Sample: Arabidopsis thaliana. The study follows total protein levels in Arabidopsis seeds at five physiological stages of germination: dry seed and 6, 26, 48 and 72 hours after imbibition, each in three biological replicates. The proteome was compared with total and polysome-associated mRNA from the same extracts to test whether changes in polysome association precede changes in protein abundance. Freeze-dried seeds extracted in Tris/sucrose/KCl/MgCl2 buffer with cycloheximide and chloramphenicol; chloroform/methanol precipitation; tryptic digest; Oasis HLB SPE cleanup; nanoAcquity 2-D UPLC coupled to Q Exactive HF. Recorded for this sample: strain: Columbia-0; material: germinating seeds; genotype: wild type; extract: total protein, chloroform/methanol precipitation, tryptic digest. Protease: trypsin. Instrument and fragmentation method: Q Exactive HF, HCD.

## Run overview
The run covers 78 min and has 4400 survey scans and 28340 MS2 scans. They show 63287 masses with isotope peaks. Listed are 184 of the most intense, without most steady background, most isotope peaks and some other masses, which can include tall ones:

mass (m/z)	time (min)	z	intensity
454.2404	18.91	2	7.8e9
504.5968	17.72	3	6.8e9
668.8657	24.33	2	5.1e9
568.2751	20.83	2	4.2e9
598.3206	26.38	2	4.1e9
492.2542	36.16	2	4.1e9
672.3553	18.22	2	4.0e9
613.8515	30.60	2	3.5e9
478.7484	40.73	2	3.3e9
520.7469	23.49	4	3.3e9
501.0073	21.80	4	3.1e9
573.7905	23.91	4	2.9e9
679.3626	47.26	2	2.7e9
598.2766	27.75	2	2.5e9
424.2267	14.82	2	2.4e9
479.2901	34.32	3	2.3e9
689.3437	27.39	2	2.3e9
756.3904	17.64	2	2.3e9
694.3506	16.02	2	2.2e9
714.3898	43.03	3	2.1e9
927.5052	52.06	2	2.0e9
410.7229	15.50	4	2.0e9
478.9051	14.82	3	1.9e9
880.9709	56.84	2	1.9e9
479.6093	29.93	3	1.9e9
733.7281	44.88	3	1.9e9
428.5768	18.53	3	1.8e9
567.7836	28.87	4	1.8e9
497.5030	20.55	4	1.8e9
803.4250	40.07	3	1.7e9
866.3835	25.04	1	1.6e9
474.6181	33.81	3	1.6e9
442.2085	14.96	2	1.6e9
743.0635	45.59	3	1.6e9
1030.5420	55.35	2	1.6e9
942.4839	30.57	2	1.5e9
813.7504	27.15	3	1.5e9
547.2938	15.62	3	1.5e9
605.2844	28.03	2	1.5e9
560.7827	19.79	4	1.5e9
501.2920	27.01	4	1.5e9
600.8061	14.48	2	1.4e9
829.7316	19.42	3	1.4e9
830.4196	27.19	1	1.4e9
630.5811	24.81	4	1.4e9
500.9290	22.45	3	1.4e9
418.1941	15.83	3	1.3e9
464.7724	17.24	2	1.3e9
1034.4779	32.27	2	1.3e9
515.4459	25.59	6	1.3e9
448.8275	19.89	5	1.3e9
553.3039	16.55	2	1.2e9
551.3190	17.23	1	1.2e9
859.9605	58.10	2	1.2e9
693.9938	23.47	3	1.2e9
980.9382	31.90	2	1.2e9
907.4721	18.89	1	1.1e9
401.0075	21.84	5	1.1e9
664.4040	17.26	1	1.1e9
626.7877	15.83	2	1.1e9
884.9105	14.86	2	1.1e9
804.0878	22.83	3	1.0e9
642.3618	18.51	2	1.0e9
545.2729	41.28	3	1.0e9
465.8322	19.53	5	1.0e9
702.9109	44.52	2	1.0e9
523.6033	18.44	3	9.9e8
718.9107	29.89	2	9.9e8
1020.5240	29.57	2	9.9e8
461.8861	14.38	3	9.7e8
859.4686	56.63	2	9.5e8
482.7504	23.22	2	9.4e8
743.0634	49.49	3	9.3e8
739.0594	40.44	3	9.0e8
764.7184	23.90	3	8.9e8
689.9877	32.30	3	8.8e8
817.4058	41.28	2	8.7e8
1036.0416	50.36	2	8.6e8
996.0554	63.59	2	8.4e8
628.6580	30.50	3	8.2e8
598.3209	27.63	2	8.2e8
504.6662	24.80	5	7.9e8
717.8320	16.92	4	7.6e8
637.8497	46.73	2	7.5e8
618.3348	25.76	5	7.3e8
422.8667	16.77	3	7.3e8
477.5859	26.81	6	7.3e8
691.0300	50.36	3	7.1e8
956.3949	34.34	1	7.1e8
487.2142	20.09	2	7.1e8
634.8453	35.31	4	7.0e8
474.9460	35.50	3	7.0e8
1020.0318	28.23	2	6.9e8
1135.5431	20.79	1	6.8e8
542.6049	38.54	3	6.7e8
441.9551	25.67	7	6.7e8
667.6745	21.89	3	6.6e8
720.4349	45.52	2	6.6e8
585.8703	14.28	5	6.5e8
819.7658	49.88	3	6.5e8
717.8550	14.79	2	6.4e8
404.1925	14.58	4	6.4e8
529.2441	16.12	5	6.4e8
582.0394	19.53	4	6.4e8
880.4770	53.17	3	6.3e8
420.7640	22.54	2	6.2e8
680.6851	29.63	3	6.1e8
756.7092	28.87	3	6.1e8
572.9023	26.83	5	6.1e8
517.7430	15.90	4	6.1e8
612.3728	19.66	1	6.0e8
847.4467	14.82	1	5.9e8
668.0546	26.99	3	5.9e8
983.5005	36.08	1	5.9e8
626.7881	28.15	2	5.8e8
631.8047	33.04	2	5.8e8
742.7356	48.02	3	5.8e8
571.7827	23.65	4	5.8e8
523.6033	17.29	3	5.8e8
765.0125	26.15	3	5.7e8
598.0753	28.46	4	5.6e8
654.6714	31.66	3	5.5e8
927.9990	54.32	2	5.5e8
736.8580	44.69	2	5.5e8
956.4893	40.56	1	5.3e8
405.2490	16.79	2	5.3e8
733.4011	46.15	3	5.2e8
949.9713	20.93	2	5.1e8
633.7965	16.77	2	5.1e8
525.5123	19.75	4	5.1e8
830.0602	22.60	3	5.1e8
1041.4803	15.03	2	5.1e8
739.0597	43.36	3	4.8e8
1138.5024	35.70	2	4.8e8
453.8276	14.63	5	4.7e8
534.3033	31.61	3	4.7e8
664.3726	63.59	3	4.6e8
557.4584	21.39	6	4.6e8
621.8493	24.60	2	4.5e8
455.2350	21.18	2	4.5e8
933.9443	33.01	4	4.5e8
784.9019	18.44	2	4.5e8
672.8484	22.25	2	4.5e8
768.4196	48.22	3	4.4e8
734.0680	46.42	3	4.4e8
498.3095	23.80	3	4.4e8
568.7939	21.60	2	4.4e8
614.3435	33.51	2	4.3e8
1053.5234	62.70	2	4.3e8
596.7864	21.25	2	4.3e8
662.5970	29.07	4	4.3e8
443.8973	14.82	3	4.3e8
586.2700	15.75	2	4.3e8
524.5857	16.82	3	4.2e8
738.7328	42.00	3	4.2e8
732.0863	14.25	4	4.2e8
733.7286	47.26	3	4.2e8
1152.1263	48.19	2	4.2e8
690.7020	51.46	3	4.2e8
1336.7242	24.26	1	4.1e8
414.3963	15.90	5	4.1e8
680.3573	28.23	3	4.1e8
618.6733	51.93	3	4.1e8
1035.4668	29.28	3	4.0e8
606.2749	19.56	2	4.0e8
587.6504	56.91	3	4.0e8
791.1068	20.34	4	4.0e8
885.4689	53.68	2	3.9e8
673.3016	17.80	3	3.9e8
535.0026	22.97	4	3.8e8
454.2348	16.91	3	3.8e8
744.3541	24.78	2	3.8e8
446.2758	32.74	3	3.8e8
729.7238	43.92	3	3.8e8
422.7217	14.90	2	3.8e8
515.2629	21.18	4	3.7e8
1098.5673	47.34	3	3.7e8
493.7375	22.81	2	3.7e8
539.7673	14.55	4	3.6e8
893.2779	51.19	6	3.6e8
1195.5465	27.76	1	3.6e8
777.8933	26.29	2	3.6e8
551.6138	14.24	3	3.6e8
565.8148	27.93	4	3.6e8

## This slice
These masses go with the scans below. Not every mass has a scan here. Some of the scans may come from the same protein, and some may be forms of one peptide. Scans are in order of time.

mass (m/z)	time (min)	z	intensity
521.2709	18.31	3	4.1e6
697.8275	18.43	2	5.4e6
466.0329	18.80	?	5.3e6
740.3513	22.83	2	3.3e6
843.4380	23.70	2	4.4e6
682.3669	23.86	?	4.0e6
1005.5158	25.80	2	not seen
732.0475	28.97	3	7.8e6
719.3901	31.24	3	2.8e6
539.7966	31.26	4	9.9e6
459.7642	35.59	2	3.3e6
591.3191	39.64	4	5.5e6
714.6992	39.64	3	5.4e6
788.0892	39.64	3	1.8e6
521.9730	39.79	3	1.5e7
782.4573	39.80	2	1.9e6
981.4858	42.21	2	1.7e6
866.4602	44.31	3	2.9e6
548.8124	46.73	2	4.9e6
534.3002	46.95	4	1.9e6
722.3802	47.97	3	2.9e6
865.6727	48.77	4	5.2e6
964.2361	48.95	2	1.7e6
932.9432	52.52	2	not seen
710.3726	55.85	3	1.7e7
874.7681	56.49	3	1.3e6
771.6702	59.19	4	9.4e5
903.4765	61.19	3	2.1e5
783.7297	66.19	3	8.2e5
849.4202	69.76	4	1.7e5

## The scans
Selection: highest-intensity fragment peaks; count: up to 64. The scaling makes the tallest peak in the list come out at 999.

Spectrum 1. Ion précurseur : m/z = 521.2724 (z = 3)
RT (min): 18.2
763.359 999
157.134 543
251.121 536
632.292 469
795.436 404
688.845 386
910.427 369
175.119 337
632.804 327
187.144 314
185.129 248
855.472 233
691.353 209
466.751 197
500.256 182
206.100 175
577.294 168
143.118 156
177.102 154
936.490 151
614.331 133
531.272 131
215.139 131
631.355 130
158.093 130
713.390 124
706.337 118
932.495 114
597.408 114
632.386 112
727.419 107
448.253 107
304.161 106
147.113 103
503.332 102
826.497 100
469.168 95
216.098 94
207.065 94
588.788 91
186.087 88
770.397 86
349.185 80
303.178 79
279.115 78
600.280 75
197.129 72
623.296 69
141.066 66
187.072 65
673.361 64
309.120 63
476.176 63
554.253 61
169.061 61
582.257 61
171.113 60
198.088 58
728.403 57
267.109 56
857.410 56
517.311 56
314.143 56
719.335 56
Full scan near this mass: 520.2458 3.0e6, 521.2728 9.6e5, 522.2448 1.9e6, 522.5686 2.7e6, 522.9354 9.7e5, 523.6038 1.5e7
Candidate sequences:
* ALISDEHYESLKR selected as M+1, 0.99
Protein: Serine carboxypeptidase-like 17 (SCPL17, Q9C7D6)
Fragment matches: 175.12 [y1+], 503.33 [y4+], 795.44 [y6+], 932.50 [y7+], 466.75 [y7++], 531.27 [y8++], 588.79 [y9++], 688.85 [y11++], 185.13 [b2+], 158.09 [y1-NH3+], 623.30 [y10-H2O++], 157.13 [a2+], 469.17 [internal SDEH]

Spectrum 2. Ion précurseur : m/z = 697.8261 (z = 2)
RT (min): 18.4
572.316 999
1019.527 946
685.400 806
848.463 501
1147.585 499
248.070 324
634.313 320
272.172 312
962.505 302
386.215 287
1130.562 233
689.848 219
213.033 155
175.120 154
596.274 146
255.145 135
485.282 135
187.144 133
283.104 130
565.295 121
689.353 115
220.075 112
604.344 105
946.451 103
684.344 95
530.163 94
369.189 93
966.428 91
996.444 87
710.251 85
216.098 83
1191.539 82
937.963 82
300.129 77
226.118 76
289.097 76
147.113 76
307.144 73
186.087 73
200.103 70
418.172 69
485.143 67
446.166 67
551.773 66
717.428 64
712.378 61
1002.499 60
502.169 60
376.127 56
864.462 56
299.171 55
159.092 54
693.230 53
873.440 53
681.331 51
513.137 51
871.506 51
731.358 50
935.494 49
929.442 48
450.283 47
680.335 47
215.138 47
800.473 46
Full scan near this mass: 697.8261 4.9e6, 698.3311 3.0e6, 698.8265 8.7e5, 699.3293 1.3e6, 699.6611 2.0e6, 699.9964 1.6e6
Candidate sequences:
* SC[Carbamidomethyl]QGNYISVNPR, 0.99
Protein: Serine carboxypeptidase-like 17 (SCPL17, Q9C7D6)
Fragment matches: 175.12 [y1+], 272.17 [y2+], 386.22 [y3+], 485.28 [y4+], 572.32 [y5+], 685.40 [y6+], 848.46 [y7+], 962.51 [y8+], 1019.53 [y9+], 1147.59 [y10+], 248.07 [b2+], 376.13 [b3+], 710.25 [b6+], 255.15 [y2-NH3+], 369.19 [y3-NH3+], 1002.50 [y9-NH3+], 1130.56 [y10-NH3+], 565.30 [y10-H2O++], 530.16 [b5-NH3+], 693.23 [b6-NH3+], 220.08 [a2+], 186.09 [internal QG], 289.10 [internal C[Carbamidomethyl]Q], 300.13 [internal QGN]
Likely also present: TNENAM[Oxidation]ISTLAGR (2+, m/z 697.34): 216.10 [b2+], 604.34 [y6+], 717.43 [y7+], 864.46 [y8+], 935.49 [y9+]

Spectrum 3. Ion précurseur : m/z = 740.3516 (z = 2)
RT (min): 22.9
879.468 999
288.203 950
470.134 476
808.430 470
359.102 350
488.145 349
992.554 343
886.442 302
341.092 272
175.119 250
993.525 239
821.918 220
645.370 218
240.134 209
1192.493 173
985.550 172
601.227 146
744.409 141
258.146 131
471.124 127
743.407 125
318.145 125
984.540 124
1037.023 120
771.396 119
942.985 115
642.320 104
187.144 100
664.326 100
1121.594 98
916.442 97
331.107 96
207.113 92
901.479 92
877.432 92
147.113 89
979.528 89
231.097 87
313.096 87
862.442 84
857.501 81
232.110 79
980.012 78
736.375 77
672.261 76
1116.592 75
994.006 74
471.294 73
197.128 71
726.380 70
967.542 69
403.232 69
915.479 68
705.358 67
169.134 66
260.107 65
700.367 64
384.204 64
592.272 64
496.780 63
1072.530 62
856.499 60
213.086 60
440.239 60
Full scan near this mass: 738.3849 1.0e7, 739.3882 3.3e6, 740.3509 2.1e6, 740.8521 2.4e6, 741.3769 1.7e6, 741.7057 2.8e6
Candidate sequences:
* C[Carbamidomethyl]N[Ammonia-loss]TEIAYNKDIR, 0.75
Protein: Serine carboxypeptidase-like 17 (SCPL17, Q9C7D6), if the peptide is right
Fragment matches: 175.12 [y1+], 288.20 [y2+], 403.23 [y3+], 645.37 [y5+], 808.43 [y6+], 879.47 [y7+], 440.24 [y7++], 992.55 [y8+], 496.78 [y8++], 1121.59 [y9+], 359.10 [b3+], 488.15 [b4+], 601.23 [b5+], 672.26 [b6+], 1192.49 [b10+], 862.44 [y7-NH3+], 341.09 [b3-H2O+], 470.13 [b4-H2O+], 331.11 [a3+], 213.09 [internal TE-H2O], 231.10 [internal TE]

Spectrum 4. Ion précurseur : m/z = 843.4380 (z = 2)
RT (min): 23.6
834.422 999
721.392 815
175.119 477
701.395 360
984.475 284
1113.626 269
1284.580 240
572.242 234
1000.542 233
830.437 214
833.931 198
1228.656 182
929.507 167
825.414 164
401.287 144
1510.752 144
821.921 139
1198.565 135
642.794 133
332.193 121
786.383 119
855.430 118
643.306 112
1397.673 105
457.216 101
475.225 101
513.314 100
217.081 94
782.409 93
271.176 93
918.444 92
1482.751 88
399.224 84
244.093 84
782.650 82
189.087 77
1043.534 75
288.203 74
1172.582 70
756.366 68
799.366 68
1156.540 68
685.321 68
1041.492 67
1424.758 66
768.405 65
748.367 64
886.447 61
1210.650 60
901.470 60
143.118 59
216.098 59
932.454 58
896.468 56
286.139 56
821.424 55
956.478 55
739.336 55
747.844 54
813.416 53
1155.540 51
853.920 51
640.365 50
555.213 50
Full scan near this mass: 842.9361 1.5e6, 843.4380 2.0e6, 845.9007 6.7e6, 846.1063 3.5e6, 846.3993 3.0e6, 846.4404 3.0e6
Candidate sequences:
* NEGRDLAVEGNEIIR selected as M+1, 0.90
Protein: Ribulose bisphosphate carboxylase large chain (rbcL, O03042)
Fragment matches: 175.12 [y1+], 288.20 [y2+], 401.29 [y3+], 701.40 [y6+], 830.44 [y7+], 929.51 [y8+], 1000.54 [y9+], 1113.63 [y10+], 1228.66 [y11+], 721.39 [y13++], 244.09 [b2+], 457.22 [b4+], 572.24 [b5+], 685.32 [b6+], 756.37 [b7+], 855.43 [b8+], 984.48 [b9+], 1041.49 [b10+], 1155.54 [b11+], 1284.58 [b12+], 642.79 [b12++], 1397.67 [b13+], 1510.75 [b14+], 271.18 [y2-NH3+], 813.42 [y7-NH3+], 1210.65 [y11-H2O+], 1424.76 [y13-NH3+], 555.21 [b5-NH3+], 739.34 [b7-NH3+], 216.10 [a2+], 956.48 [a9+], 1482.75 [a14+], 833.93 [p-H2O++], 834.42 [p-NH3++], 286.14 [internal VEG], 399.22 [internal DLAV], 1156.54 [b11+ iso1]

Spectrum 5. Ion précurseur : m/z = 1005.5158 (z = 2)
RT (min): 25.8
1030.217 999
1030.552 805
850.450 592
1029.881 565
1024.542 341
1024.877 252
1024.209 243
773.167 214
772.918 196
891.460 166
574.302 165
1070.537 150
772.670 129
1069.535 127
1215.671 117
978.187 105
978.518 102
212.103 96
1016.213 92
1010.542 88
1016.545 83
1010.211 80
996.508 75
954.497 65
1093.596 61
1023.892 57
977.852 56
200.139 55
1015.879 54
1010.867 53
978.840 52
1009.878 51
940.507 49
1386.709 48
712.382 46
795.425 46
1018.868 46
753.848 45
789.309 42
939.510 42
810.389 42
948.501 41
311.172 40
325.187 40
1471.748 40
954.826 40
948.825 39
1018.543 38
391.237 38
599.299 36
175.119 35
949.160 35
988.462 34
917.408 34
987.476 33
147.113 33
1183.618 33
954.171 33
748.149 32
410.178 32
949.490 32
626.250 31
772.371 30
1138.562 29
Candidate sequences:
* GGGHTSEYKPVETYIMIK, 0.90
Protein: Serine carboxypeptidase-like 17 (SCPL17, Q9C7D6)
Fragment matches: 147.11 [y1+], 391.24 [y3+], 1093.60 [y9+], 410.18 [b5+], 626.25 [b7+], 789.31 [b8+], 917.41 [b9+], 753.85 [b14++], 810.39 [b15++]

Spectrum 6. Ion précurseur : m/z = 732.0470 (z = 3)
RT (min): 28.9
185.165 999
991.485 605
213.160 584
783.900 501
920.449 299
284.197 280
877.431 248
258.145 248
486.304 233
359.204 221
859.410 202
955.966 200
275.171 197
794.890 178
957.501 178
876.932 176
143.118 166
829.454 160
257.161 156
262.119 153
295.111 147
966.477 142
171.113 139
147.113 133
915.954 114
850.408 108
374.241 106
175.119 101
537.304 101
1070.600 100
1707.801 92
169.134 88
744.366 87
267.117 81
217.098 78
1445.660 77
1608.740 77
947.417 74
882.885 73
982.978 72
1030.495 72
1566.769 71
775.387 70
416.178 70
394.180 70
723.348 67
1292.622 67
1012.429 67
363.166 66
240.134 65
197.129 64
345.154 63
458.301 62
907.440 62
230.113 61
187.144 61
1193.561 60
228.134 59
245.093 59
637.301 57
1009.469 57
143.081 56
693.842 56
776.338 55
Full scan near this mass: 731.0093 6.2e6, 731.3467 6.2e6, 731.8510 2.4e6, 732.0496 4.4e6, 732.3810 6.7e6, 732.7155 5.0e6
Candidate sequences:
* LVAASGEPGDRVQFTEYVQK, 0.90
Protein: Proteasome subunit beta type-2-A (PBD1, O23714) (or a close relative)
Fragment matches: 147.11 [y1+], 275.17 [y2+], 374.24 [y3+], 537.30 [y4+], 783.90 [y13++], 876.93 [y15++], 920.45 [y16++], 955.97 [y17++], 991.49 [y18++], 213.16 [b2+], 284.20 [b3+], 257.16 [y2-H2O+], 258.15 [y2-NH3+], 775.39 [y13-NH3++], 982.98 [y18-NH3++], 185.17 [a2+], 143.08 [internal AA], 143.12 [internal VA-CO], 171.11 [internal VA], 228.13 [internal VQ], 230.11 [internal AAS], 877.43 [y15++ iso1]

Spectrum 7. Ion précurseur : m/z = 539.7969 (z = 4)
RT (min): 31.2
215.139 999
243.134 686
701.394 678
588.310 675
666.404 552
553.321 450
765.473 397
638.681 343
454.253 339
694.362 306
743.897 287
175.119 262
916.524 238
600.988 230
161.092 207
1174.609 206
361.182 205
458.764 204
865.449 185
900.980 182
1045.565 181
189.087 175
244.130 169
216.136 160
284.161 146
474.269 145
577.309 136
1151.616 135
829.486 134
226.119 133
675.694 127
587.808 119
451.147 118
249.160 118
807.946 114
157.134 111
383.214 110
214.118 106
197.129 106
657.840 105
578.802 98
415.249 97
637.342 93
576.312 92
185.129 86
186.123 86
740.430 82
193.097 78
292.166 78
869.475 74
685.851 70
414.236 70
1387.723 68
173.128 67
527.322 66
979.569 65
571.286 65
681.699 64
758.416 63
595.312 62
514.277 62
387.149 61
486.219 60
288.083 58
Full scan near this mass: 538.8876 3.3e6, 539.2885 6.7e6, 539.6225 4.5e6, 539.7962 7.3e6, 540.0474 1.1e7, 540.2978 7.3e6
Candidate sequences:
* LELADKVNVEESKINIGER, 0.99
Protein: Co-chaperone protein p23-1 (P23-1, Q8L7U4)
Fragment matches: 175.12 [y1+], 361.18 [y3+], 474.27 [y4+], 588.31 [y5+], 701.39 [y6+], 829.49 [y7+], 415.25 [y7++], 916.52 [y8+], 458.76 [y8++], 1045.57 [y9+], 1174.61 [y10+], 587.81 [y10++], 637.34 [y11++], 1387.72 [y12+], 694.36 [y12++], 743.90 [y13++], 807.95 [y14++], 577.31 [y15+++], 900.98 [y16++], 600.99 [y16+++], 638.68 [y17+++], 681.70 [y18+++], 243.13 [b2+], 571.29 [y5-NH3+], 514.28 [y9-H2O++], 578.80 [y10-H2O++], 685.85 [y12-NH3++], 215.14 [a2+], 157.13 [internal LA-CO], 185.13 [internal LA], 186.12 [internal VN-CO], 214.12 [internal VN], 216.14 [internal SK], 244.13 [internal DK], 414.24 [internal ADKV]
Likely also present: TSLYGDDVVIVAAHR (3+, m/z 539.29): 189.09 [b2+], 383.21 [y3+], 454.25 [y4+], 553.32 [y5+], 666.40 [y6+], 765.47 [y7+], 979.57 [y9+], 1151.62 [y11+]

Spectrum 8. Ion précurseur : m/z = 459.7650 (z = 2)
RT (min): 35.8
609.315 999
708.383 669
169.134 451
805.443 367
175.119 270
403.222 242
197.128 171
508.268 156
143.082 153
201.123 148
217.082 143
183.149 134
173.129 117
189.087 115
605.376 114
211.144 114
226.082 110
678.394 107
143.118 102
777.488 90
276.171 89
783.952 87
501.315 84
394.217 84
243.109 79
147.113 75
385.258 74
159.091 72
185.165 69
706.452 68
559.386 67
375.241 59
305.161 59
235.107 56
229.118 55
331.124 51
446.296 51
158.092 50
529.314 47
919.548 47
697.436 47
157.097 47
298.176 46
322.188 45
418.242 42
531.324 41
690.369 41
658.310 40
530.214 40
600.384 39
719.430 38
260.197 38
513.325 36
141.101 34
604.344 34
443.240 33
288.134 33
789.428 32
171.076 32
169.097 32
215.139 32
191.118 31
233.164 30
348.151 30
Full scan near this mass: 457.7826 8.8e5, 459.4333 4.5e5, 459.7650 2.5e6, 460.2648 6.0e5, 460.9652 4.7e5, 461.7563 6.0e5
Candidate sequences:
* LPVTWFR, 0.99
Protein: Glycosyl hydrolase family protein (BGLC3, A0A1P8B9U3)
Fragment matches: 175.12 [y1+], 322.19 [y2+], 508.27 [y3+], 609.32 [y4+], 305.16 [y4++], 708.38 [y5+], 805.44 [y6+], 403.22 [y6++], 211.14 [b2+], 158.09 [y1-NH3+], 690.37 [y5-H2O+], 394.22 [y6-H2O++], 183.15 [a2+], 169.13 [internal PV-CO], 173.13 [internal VT-CO], 197.13 [internal PV], 201.12 [internal VT], 288.13 [internal TW], 298.18 [internal PVT], 159.09 [immonium W]

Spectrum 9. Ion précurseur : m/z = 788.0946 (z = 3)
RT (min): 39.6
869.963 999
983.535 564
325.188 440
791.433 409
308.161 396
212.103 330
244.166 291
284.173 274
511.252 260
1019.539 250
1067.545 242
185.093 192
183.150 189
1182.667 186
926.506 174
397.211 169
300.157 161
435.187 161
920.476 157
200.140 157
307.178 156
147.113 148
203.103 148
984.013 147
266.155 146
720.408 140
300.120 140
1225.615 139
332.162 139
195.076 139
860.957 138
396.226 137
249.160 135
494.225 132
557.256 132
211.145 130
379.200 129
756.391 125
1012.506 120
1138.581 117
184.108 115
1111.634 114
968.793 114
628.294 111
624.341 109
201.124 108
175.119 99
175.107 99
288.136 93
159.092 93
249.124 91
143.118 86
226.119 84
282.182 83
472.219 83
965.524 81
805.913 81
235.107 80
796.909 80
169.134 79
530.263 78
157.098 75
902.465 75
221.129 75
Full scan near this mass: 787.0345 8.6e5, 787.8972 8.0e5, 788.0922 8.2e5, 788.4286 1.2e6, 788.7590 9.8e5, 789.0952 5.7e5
Candidate sequences:
* NPLADIPSDTGVAKPVNEFLHK, 0.90
Protein: Serine carboxypeptidase-like 17 (SCPL17, Q9C7D6)
Fragment matches: 147.11 [y1+], 284.17 [y2+], 983.54 [y8+], 1111.63 [y9+], 1182.67 [y10+], 720.41 [y13++], 869.96 [y16++], 926.51 [y17++], 984.01 [y18++], 1019.54 [y19++], 212.10 [b2+], 325.19 [b3+], 396.23 [b4+], 511.25 [b5+], 624.34 [b6+], 965.52 [y8-H2O+], 860.96 [y16-H2O++], 195.08 [b2-NH3+], 307.18 [b3-H2O+], 308.16 [b3-NH3+], 379.20 [b4-NH3+], 494.23 [b5-NH3+], 184.11 [a2+], 157.10 [internal GV], 183.15 [internal PL-CO], 185.09 [internal PS], 200.14 [internal AK], 211.15 [internal PL], 282.18 [internal PLA], 300.12 [internal PSD], 300.16 [internal LAD], 397.21 [internal PLAD], 557.26 [internal PSDTGV]
Likely also present: TTFSAFEPSYSLPK (2+, m/z 787.90): 203.10 [b2+], 244.17 [y2+], 791.43 [y7+], 920.48 [y8+], 1067.55 [y9+], 1138.58 [y10+], 1225.62 [y11+]

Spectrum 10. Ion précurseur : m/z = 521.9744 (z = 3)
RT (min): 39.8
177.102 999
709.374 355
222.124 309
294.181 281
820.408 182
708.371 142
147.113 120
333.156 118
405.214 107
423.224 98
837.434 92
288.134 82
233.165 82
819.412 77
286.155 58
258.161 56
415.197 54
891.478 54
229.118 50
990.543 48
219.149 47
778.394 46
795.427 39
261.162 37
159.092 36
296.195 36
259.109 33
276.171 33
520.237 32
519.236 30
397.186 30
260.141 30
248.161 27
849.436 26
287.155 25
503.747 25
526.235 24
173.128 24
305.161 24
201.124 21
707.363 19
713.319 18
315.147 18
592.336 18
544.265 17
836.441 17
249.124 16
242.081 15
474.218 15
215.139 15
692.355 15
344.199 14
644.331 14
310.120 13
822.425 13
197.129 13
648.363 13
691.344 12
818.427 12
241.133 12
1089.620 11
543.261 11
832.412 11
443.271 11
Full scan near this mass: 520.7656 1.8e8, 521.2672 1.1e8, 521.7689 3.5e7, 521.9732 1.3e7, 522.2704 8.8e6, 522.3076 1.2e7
Candidate sequences:
* IFLTVVLADTKDTK, 0.90
Protein: Co-chaperone protein p23-1 (P23-1, Q8L7U4)
Fragment matches: 147.11 [y1+], 248.16 [y2+], 592.34 [y5+], 707.36 [y6+], 778.39 [y7+], 891.48 [y8+], 990.54 [y9+], 1089.62 [y10+], 261.16 [b2+], 233.17 [a2+]

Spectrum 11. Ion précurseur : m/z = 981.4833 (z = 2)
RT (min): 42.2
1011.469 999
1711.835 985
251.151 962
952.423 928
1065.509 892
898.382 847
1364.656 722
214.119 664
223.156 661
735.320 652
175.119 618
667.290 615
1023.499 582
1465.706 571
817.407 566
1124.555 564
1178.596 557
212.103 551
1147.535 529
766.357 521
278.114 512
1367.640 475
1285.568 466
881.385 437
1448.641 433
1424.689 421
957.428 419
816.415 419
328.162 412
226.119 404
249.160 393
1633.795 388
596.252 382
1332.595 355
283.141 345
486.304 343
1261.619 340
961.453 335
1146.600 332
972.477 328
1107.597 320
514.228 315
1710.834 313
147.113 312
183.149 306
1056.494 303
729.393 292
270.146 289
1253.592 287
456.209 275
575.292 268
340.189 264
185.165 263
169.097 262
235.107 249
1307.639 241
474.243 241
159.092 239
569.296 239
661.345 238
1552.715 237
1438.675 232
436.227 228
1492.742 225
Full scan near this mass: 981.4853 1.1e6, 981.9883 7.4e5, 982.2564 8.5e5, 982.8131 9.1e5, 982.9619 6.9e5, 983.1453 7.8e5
Candidate sequences:
* VNNPATGEIIADVAC[Carbamidomethyl]MGTK selected as M+1, 0.90
Fragment matches: 147.11 [y1+], 436.23 [y4+], 596.25 [y5+], 667.29 [y6+], 766.36 [y7+], 881.39 [y8+], 952.42 [y9+], 1065.51 [y10+], 1178.60 [y11+], 1307.64 [y12+], 1364.66 [y13+], 1465.71 [y14+], 1633.80 [y16+], 817.41 [y16++], 214.12 [b2+], 328.16 [b3+], 972.48 [p-NH3++], 270.15 [internal PAT], 283.14 [internal NPA], 456.21 [internal PATGE], 569.30 [internal PATGEI]
Likely also present: YNMNANEILYC[Carbamidomethyl]TGGQGR (2+, m/z 980.94): 175.12 [y1+], 278.11 [b2+], 474.24 [y5+], 575.29 [y6+], 735.32 [y7+], 898.38 [y8+], 1011.47 [y9+], 1124.56 [y10+], 1253.59 [y11+], 1367.64 [y12+], 1438.68 [y13+], 1552.72 [y14+]

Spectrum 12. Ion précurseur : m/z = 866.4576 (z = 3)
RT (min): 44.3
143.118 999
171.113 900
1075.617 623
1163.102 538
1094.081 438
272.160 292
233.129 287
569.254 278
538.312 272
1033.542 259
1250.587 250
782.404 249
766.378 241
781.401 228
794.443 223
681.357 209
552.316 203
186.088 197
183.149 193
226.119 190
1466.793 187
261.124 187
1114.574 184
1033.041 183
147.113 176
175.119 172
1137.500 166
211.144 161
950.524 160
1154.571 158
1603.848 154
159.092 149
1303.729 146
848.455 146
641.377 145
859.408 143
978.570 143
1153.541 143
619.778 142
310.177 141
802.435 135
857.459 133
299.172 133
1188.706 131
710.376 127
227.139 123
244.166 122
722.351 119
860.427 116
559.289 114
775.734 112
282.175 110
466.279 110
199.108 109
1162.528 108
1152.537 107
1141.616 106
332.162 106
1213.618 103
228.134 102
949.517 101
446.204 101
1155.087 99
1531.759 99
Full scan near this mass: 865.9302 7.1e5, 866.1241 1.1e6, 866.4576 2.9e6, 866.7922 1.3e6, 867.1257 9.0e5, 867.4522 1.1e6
Candidate sequences:
* GITPYANLYHYDLPLALENKYK selected as M+1, 0.99
Protein: Beta-glucosidase 44 (BGLU44, Q9LV33)
Fragment matches: 147.11 [y1+], 310.18 [y2+], 552.32 [y4+], 681.36 [y5+], 794.44 [y6+], 978.57 [y8+], 1075.62 [y9+], 538.31 [y9++], 1188.71 [y10+], 1303.73 [y11+], 1466.79 [y12+], 1603.85 [y13+], 802.44 [y13++], 1033.04 [y17++], 1114.57 [y18++], 1163.10 [y19++], 775.73 [y19+++], 1213.62 [y20++], 171.11 [b2+], 272.16 [b3+], 848.46 [y7-NH3+], 143.12 [a2+], 244.17 [a3+], 183.15 [internal LP-CO], 186.09 [internal AN], 199.11 [internal TP], 211.14 [internal LP], 228.13 [internal NL], 233.13 [internal PY-CO], 261.12 [internal PY], 299.17 [internal ANL], 332.16 [internal PYA], 446.20 [internal PYAN], 559.29 [internal PYANL], 722.35 [internal PYANLY], 1033.54 [y17++ iso1]

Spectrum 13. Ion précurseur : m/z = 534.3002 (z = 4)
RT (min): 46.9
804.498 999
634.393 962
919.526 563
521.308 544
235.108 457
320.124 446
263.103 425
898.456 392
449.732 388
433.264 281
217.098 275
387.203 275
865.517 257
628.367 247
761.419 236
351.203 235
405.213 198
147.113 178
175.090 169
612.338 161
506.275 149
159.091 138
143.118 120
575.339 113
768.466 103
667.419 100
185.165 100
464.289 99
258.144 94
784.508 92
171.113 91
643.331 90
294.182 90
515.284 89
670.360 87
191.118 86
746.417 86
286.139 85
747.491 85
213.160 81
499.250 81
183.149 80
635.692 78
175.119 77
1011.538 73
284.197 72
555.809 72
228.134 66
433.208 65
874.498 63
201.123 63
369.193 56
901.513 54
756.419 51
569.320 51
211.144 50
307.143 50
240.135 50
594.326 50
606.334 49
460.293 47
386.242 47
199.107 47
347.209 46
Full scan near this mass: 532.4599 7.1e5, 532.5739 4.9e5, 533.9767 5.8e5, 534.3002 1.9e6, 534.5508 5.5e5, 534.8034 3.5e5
Candidate sequences:
* QIQELVEAIVLPMTHKER, 0.90
Protein: 26S proteasome regulatory subunit 6A homolog A (RPT5A, Q9SEI2)
Fragment matches: 175.12 [y1+], 569.32 [y4+], 670.36 [y5+], 898.46 [y7+], 449.73 [y7++], 1011.54 [y8+], 506.28 [y8++], 555.81 [y9++], 499.25 [b4+], 612.34 [b5+], 594.33 [b5-H2O+]
Likely also present: FDGILGLGFK (2+, m/z 533.80): 147.11 [y1+], 263.10 [b2+], 294.18 [y2+], 320.12 [b3+], 351.20 [y3+], 433.21 [b4+], 464.29 [y4+], 521.31 [y5+], 634.39 [y6+], 804.50 [y8+], 919.53 [y9+]

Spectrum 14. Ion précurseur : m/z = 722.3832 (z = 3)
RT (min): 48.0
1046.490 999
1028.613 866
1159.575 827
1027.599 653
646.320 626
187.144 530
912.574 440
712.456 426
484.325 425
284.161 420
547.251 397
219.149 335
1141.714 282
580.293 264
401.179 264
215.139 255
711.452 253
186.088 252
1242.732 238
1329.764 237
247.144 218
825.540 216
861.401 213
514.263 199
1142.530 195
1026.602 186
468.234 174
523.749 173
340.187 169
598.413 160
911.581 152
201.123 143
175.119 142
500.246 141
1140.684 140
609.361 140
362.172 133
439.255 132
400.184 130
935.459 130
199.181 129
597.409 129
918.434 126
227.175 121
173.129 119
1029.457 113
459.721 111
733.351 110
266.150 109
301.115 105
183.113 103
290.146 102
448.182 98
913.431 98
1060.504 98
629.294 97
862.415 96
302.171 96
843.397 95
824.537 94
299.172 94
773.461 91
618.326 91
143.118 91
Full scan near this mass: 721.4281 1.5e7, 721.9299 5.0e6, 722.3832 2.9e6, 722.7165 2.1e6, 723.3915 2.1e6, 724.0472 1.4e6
Candidate sequences: no reliable match

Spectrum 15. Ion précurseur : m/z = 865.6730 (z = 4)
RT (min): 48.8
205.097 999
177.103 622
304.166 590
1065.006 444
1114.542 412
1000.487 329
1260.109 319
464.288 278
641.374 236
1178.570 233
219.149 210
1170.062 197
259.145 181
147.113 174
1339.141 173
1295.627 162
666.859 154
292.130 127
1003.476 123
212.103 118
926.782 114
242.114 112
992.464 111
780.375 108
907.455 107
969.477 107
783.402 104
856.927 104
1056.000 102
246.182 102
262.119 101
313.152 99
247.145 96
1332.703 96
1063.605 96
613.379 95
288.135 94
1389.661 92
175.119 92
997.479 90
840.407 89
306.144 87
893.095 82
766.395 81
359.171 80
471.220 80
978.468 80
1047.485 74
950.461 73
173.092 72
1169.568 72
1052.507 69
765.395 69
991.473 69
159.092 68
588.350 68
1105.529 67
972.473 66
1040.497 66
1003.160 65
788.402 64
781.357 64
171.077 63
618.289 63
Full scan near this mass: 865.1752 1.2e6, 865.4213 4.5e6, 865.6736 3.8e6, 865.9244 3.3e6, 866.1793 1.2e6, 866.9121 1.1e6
Candidate sequences:
* GFVFGTATSAYQVEGETHQDGRGPSIWDAFVK selected as M+2, 0.99
Protein: Beta-glucosidase 44 (BGLU44, Q9LV33)
Fragment matches: 147.11 [y1+], 246.18 [y2+], 464.29 [y4+], 765.40 [y6+], 1332.70 [y12+], 666.86 [y12++], 788.40 [y14++], 856.93 [y15++], 907.46 [y16++], 1000.49 [y18++], 1065.01 [y19++], 1114.54 [y20++], 1178.57 [y21++], 1260.11 [y22++], 840.41 [y22+++], 1295.63 [y23++], 1339.14 [y24++], 893.10 [y24+++], 1389.66 [y25++], 926.78 [y25+++], 950.46 [y26+++], 205.10 [b2+], 304.17 [b3+], 991.47 [y18-H2O++], 1056.00 [y19-H2O++], 1105.53 [y20-H2O++], 1169.57 [y21-H2O++], 1170.06 [y21-NH3++], 177.10 [a2+], 173.09 [internal TA], 219.15 [internal FV-CO], 242.11 [internal GPS], 247.15 [internal FV], 288.14 [internal FGT-H2O], 292.13 [internal YQ], 306.14 [internal FGT], 159.09 [immonium W], 766.40 [y6+ iso1]

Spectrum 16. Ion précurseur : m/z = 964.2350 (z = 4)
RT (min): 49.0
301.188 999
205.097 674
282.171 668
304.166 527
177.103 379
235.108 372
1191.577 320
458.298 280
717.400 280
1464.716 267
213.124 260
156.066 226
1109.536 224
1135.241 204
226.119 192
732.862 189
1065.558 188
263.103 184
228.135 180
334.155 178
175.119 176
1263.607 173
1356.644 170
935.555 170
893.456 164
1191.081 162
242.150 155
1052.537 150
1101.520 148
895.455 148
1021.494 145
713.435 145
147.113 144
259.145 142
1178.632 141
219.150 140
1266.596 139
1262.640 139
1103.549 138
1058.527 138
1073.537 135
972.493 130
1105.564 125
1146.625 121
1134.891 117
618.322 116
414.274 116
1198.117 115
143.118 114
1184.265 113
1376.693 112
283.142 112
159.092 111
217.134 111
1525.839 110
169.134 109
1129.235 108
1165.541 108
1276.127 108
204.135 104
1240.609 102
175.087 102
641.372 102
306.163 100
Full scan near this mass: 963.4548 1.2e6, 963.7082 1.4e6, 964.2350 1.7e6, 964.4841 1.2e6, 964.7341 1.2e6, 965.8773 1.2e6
Candidate sequences:
* GFVFGTATSAYQVEGETHQDGRGPSIWDAFVKIPGK selected as M+1, 0.80
* GFVFGTATSAYQ[Deamidated]VEGETHQDGRGPSIWDAFVKIPGK, 0.05
The 1 Da shift has two readings: isotope or deamidation.
Protein: Beta-glucosidase 44 (BGLU44, Q9LV33)
Fragment matches (best match): 147.11 [y1+], 204.14 [y2+], 301.19 [y3+], 414.27 [y4+], 1198.12 [y22++], 1262.64 [y23++], 1058.53 [y29+++], 1134.89 [y32+++], 205.10 [b2+], 304.17 [b3+], 177.10 [a2+], 159.09 [immonium W]

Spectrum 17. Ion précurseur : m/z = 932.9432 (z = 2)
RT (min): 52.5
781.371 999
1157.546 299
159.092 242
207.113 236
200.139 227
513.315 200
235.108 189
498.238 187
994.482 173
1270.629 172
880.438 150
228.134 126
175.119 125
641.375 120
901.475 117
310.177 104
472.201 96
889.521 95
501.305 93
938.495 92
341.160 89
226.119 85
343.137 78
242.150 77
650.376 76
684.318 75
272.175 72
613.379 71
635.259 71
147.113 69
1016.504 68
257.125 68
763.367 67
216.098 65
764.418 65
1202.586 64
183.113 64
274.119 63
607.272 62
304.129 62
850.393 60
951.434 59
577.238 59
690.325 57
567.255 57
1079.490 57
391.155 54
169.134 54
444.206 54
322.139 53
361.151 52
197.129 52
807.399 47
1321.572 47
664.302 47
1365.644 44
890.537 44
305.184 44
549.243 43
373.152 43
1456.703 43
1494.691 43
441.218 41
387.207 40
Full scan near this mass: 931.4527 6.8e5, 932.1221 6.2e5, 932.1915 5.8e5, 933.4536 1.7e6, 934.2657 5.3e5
Candidate sequences:
* AYSSWLYNVPWGMYK, 0.99
Protein: Beta-glucosidase 44 (BGLU44, Q9LV33)
Fragment matches: 147.11 [y1+], 310.18 [y2+], 441.22 [y3+], 498.24 [y4+], 684.32 [y5+], 781.37 [y6+], 880.44 [y7+], 994.48 [y8+], 1157.55 [y9+], 1270.63 [y10+], 1456.70 [y11+], 235.11 [b2+], 322.14 [b3+], 763.37 [y12-H2O++], 304.13 [b3-H2O+], 577.24 [b5-H2O+], 690.33 [b6-H2O+], 207.11 [a2+], 169.13 [internal VP-CO], 197.13 [internal VP], 274.12 [internal SW], 341.16 [internal PWG], 361.15 [internal SSW], 472.20 [internal PWGM], 159.09 [immonium W]

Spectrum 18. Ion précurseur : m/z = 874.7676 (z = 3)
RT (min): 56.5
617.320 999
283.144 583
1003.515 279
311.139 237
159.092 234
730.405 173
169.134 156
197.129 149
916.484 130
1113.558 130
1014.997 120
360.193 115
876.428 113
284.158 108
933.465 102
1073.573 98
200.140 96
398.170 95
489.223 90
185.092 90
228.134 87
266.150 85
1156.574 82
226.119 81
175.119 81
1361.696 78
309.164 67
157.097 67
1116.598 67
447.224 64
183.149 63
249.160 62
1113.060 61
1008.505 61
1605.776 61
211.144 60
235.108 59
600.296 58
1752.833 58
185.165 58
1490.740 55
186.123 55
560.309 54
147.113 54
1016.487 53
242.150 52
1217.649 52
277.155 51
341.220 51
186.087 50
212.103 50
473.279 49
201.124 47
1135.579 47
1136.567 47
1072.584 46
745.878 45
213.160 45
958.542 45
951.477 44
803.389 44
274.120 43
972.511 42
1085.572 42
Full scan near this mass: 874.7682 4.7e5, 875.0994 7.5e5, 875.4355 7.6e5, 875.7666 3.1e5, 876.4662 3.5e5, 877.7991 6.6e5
Candidate sequences:
* YFSPVYLFDEGSTISWIPC[Carbamidomethyl]GRK, 0.99
Protein: Phosphoribulokinase, chloroplastic (At1g32060, P25697)
Fragment matches: 147.11 [y1+], 617.32 [y5+], 309.16 [y5++], 730.41 [y6+], 916.48 [y7+], 1003.52 [y8+], 1116.60 [y9+], 1217.65 [y10+], 1361.70 [y12+], 1490.74 [y13+], 745.88 [y13++], 1605.78 [y14+], 803.39 [y14++], 1752.83 [y15+], 933.47 [y16++], 1015.00 [y17++], 1113.06 [y19++], 1156.57 [y20++], 311.14 [b2+], 398.17 [b3+], 600.30 [y5-NH3+], 283.14 [a2+], 157.10 [internal SP-CO], 169.13 [internal PV-CO], 183.15 [internal IP-CO], 185.09 [internal SP], 197.13 [internal PV], 201.12 [internal IS], 211.14 [internal IP], 235.11 [internal FS], 249.16 [internal YL-CO], 266.15 [internal SPV-H2O], 274.12 [internal SW], 277.16 [internal YL], 284.16 [internal SPV], 360.19 [internal PVY], 447.22 [internal SPVY], 473.28 [internal PVYL], 159.09 [immonium W], 1113.56 [y19++ iso1]

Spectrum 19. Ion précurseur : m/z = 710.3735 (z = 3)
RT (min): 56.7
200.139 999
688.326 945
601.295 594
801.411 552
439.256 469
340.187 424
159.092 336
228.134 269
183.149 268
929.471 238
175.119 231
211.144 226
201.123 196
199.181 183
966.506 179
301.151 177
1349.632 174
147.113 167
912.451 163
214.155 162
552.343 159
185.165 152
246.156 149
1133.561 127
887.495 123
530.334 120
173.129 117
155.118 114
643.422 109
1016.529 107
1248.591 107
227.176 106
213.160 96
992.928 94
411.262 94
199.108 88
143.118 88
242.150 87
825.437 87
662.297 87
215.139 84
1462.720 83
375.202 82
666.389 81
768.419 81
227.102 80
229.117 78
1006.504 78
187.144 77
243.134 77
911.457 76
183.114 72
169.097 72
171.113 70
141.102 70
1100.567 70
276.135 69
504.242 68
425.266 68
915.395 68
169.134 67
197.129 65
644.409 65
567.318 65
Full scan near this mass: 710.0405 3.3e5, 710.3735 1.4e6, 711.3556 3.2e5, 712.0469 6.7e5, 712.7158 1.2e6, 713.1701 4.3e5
Candidate sequences: unidentified

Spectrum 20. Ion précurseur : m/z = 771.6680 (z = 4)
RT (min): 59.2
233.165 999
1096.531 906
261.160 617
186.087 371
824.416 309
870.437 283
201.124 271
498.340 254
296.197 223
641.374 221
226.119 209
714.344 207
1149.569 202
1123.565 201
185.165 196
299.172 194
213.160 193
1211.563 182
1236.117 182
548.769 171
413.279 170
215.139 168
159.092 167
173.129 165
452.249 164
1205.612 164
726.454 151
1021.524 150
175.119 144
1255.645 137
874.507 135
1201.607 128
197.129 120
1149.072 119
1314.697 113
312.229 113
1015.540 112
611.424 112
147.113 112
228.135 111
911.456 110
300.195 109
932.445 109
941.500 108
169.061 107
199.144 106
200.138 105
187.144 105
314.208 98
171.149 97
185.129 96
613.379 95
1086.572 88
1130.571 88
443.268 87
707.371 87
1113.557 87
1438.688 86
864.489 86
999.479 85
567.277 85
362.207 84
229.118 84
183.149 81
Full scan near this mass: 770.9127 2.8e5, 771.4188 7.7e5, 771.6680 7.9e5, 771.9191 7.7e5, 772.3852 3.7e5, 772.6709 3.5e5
Candidate sequences:
* IFLTVVLADTKDTKVNLDPEGVFDFSAK selected as M+1, 0.90
Protein: Co-chaperone protein p23-1 (P23-1, Q8L7U4)
Fragment matches: 147.11 [y1+], 452.25 [y4+], 567.28 [y5+], 714.34 [y6+], 870.44 [y8+], 999.48 [y9+], 1096.53 [y10+], 548.77 [y10++], 1211.56 [y11+], 1438.69 [y13+], 1113.56 [y20++], 1149.07 [y21++], 1205.61 [y22++], 941.50 [y26+++], 261.16 [b2+], 200.14 [y2-H2O+], 201.12 [y2-NH3+], 824.42 [y15-H2O++], 233.17 [a2+], 171.15 [internal VV-CO], 185.13 [internal LA], 185.17 [internal VL-CO], 187.14 [internal LT-CO], 197.13 [internal LT-H2O], 199.14 [internal VV], 213.16 [internal VL], 215.14 [internal LT], 228.14 [internal NL], 229.12 [internal LD], 296.20 [internal LTV-H2O], 312.23 [internal VVL], 314.21 [internal LTV], 362.21 [internal FLT], 413.28 [internal LTVV], 1149.57 [y21++ iso1]

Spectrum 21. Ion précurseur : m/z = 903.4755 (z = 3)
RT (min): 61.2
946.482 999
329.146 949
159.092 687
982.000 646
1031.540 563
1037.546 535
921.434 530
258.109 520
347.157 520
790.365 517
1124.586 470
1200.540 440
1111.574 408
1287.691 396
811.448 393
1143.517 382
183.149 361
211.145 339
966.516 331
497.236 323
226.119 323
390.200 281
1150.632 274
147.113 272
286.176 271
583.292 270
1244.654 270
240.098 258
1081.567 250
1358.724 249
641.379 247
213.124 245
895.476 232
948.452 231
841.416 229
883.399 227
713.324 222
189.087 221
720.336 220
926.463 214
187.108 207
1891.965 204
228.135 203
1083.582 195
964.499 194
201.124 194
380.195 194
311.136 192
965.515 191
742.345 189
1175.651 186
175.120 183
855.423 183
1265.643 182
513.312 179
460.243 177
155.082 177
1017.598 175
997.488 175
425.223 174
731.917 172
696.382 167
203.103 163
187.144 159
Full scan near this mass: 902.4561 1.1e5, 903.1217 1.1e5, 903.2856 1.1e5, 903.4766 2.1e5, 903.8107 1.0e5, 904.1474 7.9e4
Candidate sequences:
* STSAISVVAPIC[Carbamidomethyl]YAHLAAAQLGTFMK selected as M+1, 0.90
Protein: Protein argonaute 4 (AGO4, Q9ZVD5)
Fragment matches: 147.11 [y1+], 425.22 [y3+], 583.29 [y5+], 696.38 [y6+], 895.48 [y8+], 966.52 [y9+], 1037.55 [y10+], 1150.63 [y11+], 1287.69 [y12+], 1358.72 [y13+], 841.42 [y15++], 1891.97 [y17+], 946.48 [y17++], 982.00 [y18++], 1031.54 [y19++], 1124.59 [y21++], 189.09 [b2+], 347.16 [b4+], 460.24 [b5+], 258.11 [b3-H2O+], 329.15 [b4-H2O+], 183.15 [internal PI-CO], 187.11 [internal SV], 201.12 [internal IS], 211.15 [internal PI], 286.18 [internal SVV]

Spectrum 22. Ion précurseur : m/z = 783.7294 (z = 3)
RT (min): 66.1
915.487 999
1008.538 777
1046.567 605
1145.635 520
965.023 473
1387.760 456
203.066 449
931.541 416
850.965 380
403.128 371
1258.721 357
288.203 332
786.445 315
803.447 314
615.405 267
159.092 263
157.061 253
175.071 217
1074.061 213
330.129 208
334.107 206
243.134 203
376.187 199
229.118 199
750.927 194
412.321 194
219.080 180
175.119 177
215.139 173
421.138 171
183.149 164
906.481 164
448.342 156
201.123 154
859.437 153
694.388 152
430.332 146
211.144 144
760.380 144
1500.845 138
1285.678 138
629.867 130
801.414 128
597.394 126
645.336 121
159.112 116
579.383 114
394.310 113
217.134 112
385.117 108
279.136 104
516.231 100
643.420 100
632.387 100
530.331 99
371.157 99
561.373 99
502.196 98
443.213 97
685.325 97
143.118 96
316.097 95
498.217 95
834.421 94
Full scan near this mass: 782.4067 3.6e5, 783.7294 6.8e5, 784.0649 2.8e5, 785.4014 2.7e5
Candidate sequences:
* SDMSVEEAIELVDKC[Carbamidomethyl]ILEIR, 0.99
Protein: Proteasome subunit beta type-2-A (PBD1, O23714) (or a close relative)
Fragment matches: 175.12 [y1+], 288.20 [y2+], 530.33 [y4+], 643.42 [y5+], 803.45 [y6+], 931.54 [y7+], 1046.57 [y8+], 1145.64 [y9+], 1258.72 [y10+], 629.87 [y10++], 1387.76 [y11+], 694.39 [y11++], 1500.85 [y12+], 750.93 [y12++], 786.45 [y13++], 850.97 [y14++], 915.49 [y15++], 965.02 [y16++], 1008.54 [y17++], 1074.06 [y18++], 203.07 [b2+], 334.11 [b3+], 421.14 [b4+], 906.48 [y15-H2O++], 316.10 [b3-H2O+], 403.13 [b4-H2O+], 502.20 [b5-H2O+], 175.07 [a2+], 201.12 [internal VE-CO], 215.14 [internal IE-CO], 219.08 [internal MS], 229.12 [internal VE], 243.13 [internal IE], 330.13 [internal EEA], 443.21 [internal EEAI]

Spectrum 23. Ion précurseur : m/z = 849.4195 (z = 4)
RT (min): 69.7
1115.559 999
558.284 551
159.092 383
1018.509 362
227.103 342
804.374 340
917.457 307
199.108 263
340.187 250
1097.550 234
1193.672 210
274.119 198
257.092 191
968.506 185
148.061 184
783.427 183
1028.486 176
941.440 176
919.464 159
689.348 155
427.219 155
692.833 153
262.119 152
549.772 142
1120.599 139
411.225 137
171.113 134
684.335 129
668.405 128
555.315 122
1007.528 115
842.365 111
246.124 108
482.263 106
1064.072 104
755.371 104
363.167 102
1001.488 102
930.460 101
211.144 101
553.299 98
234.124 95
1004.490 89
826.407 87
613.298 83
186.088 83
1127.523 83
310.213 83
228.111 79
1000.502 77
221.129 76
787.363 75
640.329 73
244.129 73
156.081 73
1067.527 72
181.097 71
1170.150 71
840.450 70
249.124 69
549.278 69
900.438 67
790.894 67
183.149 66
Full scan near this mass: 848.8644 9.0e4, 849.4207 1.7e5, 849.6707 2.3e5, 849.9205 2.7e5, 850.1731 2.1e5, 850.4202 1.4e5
Candidate sequences:
* WSPELAAAC[Carbamidomethyl]EVWKEITFNFPTIDKLDGQE, 0.90
Protein: Ribulose bisphosphate carboxylase large chain (rbcL, O03042)
Fragment matches: 148.06 [y1+], 689.35 [y6+], 804.37 [y7+], 917.46 [y8+], 1018.51 [y9+], 1115.56 [y10+], 558.28 [y10++], 274.12 [b2+], 613.30 [b5+], 684.34 [b6+], 755.37 [b7+], 826.41 [b8+], 900.44 [y8-NH3+], 1000.50 [y9-H2O+], 1001.49 [y9-NH3+], 1097.55 [y10-H2O+], 549.28 [y10-H2O++], 549.77 [y10-NH3++], 246.12 [a2+], 171.11 [internal PT-CO], 181.10 [internal PT-H2O], 186.09 [internal GQ], 199.11 [internal PT], 221.13 [internal TF-CO], 227.10 [internal PE], 234.12 [internal FN-CO], 244.13 [internal DK], 249.12 [internal TF], 262.12 [internal FN], 340.19 [internal PEL], 363.17 [internal TFN], 411.23 [internal PELA], 427.22 [internal SPEL], 482.26 [internal PELAA], 553.30 [internal PELAAA], 555.32 [internal PTIDK], 159.09 [immonium W]

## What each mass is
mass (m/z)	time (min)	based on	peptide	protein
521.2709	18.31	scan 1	ALISDEHYESLKR selected as M+1	SCPL17
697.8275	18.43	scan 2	SC[Carbamidomethyl]QGNYISVNPR	SCPL17
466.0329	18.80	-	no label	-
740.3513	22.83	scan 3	C[Carbamidomethyl]N[Ammonia-loss]TEIAYNKDIR (uncertain)	SCPL17, if the peptide is right
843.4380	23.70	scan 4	NEGRDLAVEGNEIIR selected as M+1	rbcL
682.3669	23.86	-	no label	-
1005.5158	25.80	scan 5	GGGHTSEYKPVETYIMIK	SCPL17
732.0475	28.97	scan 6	LVAASGEPGDRVQFTEYVQK	PBD1 (or a close relative)
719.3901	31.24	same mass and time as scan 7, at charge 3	LELADKVNVEESKINIGER	P23-1
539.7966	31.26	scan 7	LELADKVNVEESKINIGER	P23-1
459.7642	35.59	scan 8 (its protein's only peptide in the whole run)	LPVTWFR	BGLC3 (rests on one peptide)
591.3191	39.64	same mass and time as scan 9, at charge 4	NPLADIPSDTGVAKPVNEFLHK	SCPL17
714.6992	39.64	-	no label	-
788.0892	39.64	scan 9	NPLADIPSDTGVAKPVNEFLHK	SCPL17
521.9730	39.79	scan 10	IFLTVVLADTKDTK	P23-1
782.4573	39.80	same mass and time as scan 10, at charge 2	IFLTVVLADTKDTK	P23-1
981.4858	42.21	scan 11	VNNPATGEIIADVAC[Carbamidomethyl]MGTK selected as M+1	-
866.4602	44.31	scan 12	GITPYANLYHYDLPLALENKYK selected as M+1	BGLU44
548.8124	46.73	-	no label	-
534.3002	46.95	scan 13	QIQELVEAIVLPMTHKER	RPT5A
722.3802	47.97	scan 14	no label	-
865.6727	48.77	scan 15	GFVFGTATSAYQVEGETHQDGRGPSIWDAFVK selected as M+2	BGLU44
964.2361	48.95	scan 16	GFVFGTATSAYQVEGETHQDGRGPSIWDAFVKIPGK selected as M+1 (uncertain)	BGLU44
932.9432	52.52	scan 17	AYSSWLYNVPWGMYK	BGLU44
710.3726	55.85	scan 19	no label	-
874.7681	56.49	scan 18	YFSPVYLFDEGSTISWIPC[Carbamidomethyl]GRK	At1g32060
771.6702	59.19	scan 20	IFLTVVLADTKDTKVNLDPEGVFDFSAK selected as M+1	P23-1
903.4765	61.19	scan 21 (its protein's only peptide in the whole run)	STSAISVVAPIC[Carbamidomethyl]YAHLAAAQLGTFMK selected as M+1	AGO4 (rests on one peptide)
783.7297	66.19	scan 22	SDMSVEEAIELVDKC[Carbamidomethyl]ILEIR	PBD1 (or a close relative)
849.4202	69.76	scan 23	WSPELAAAC[Carbamidomethyl]EVWKEITFNFPTIDKLDGQE	rbcL

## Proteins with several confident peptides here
- Scans 1, 2, 5 and 9: 4 peptides of Serine carboxypeptidase-like 17 (SCPL17, Q9C7D6). These scans cover residues 141-162, 235-259 and 412-429 of its 437 residues. Scan 3 may belong here too.
- Scans 4 and 23: 2 peptides of Ribulose bisphosphate carboxylase large chain (rbcL, O03042). These scans cover residues 432-446 and 451-479 of its 479 residues.
- Scans 6 and 22: 2 peptides of Proteasome subunit beta type-2-A (PBD1, O23714). These scans cover residues 43-62 and 148-167 of its 204 residues. Each could also come from a close relative.
- Scans 7, 10 and 20: 3 peptides of Co-chaperone protein p23-1 (P23-1, Q8L7U4). These scans cover residues 16-43 and 55-73 of its 241 residues.
- Scans 12, 15, 16 and 17: 4 peptides of Beta-glucosidase 44 (BGLU44, Q9LV33). These scans cover residues 47-82, 150-171 and 387-401 of its 512 residues.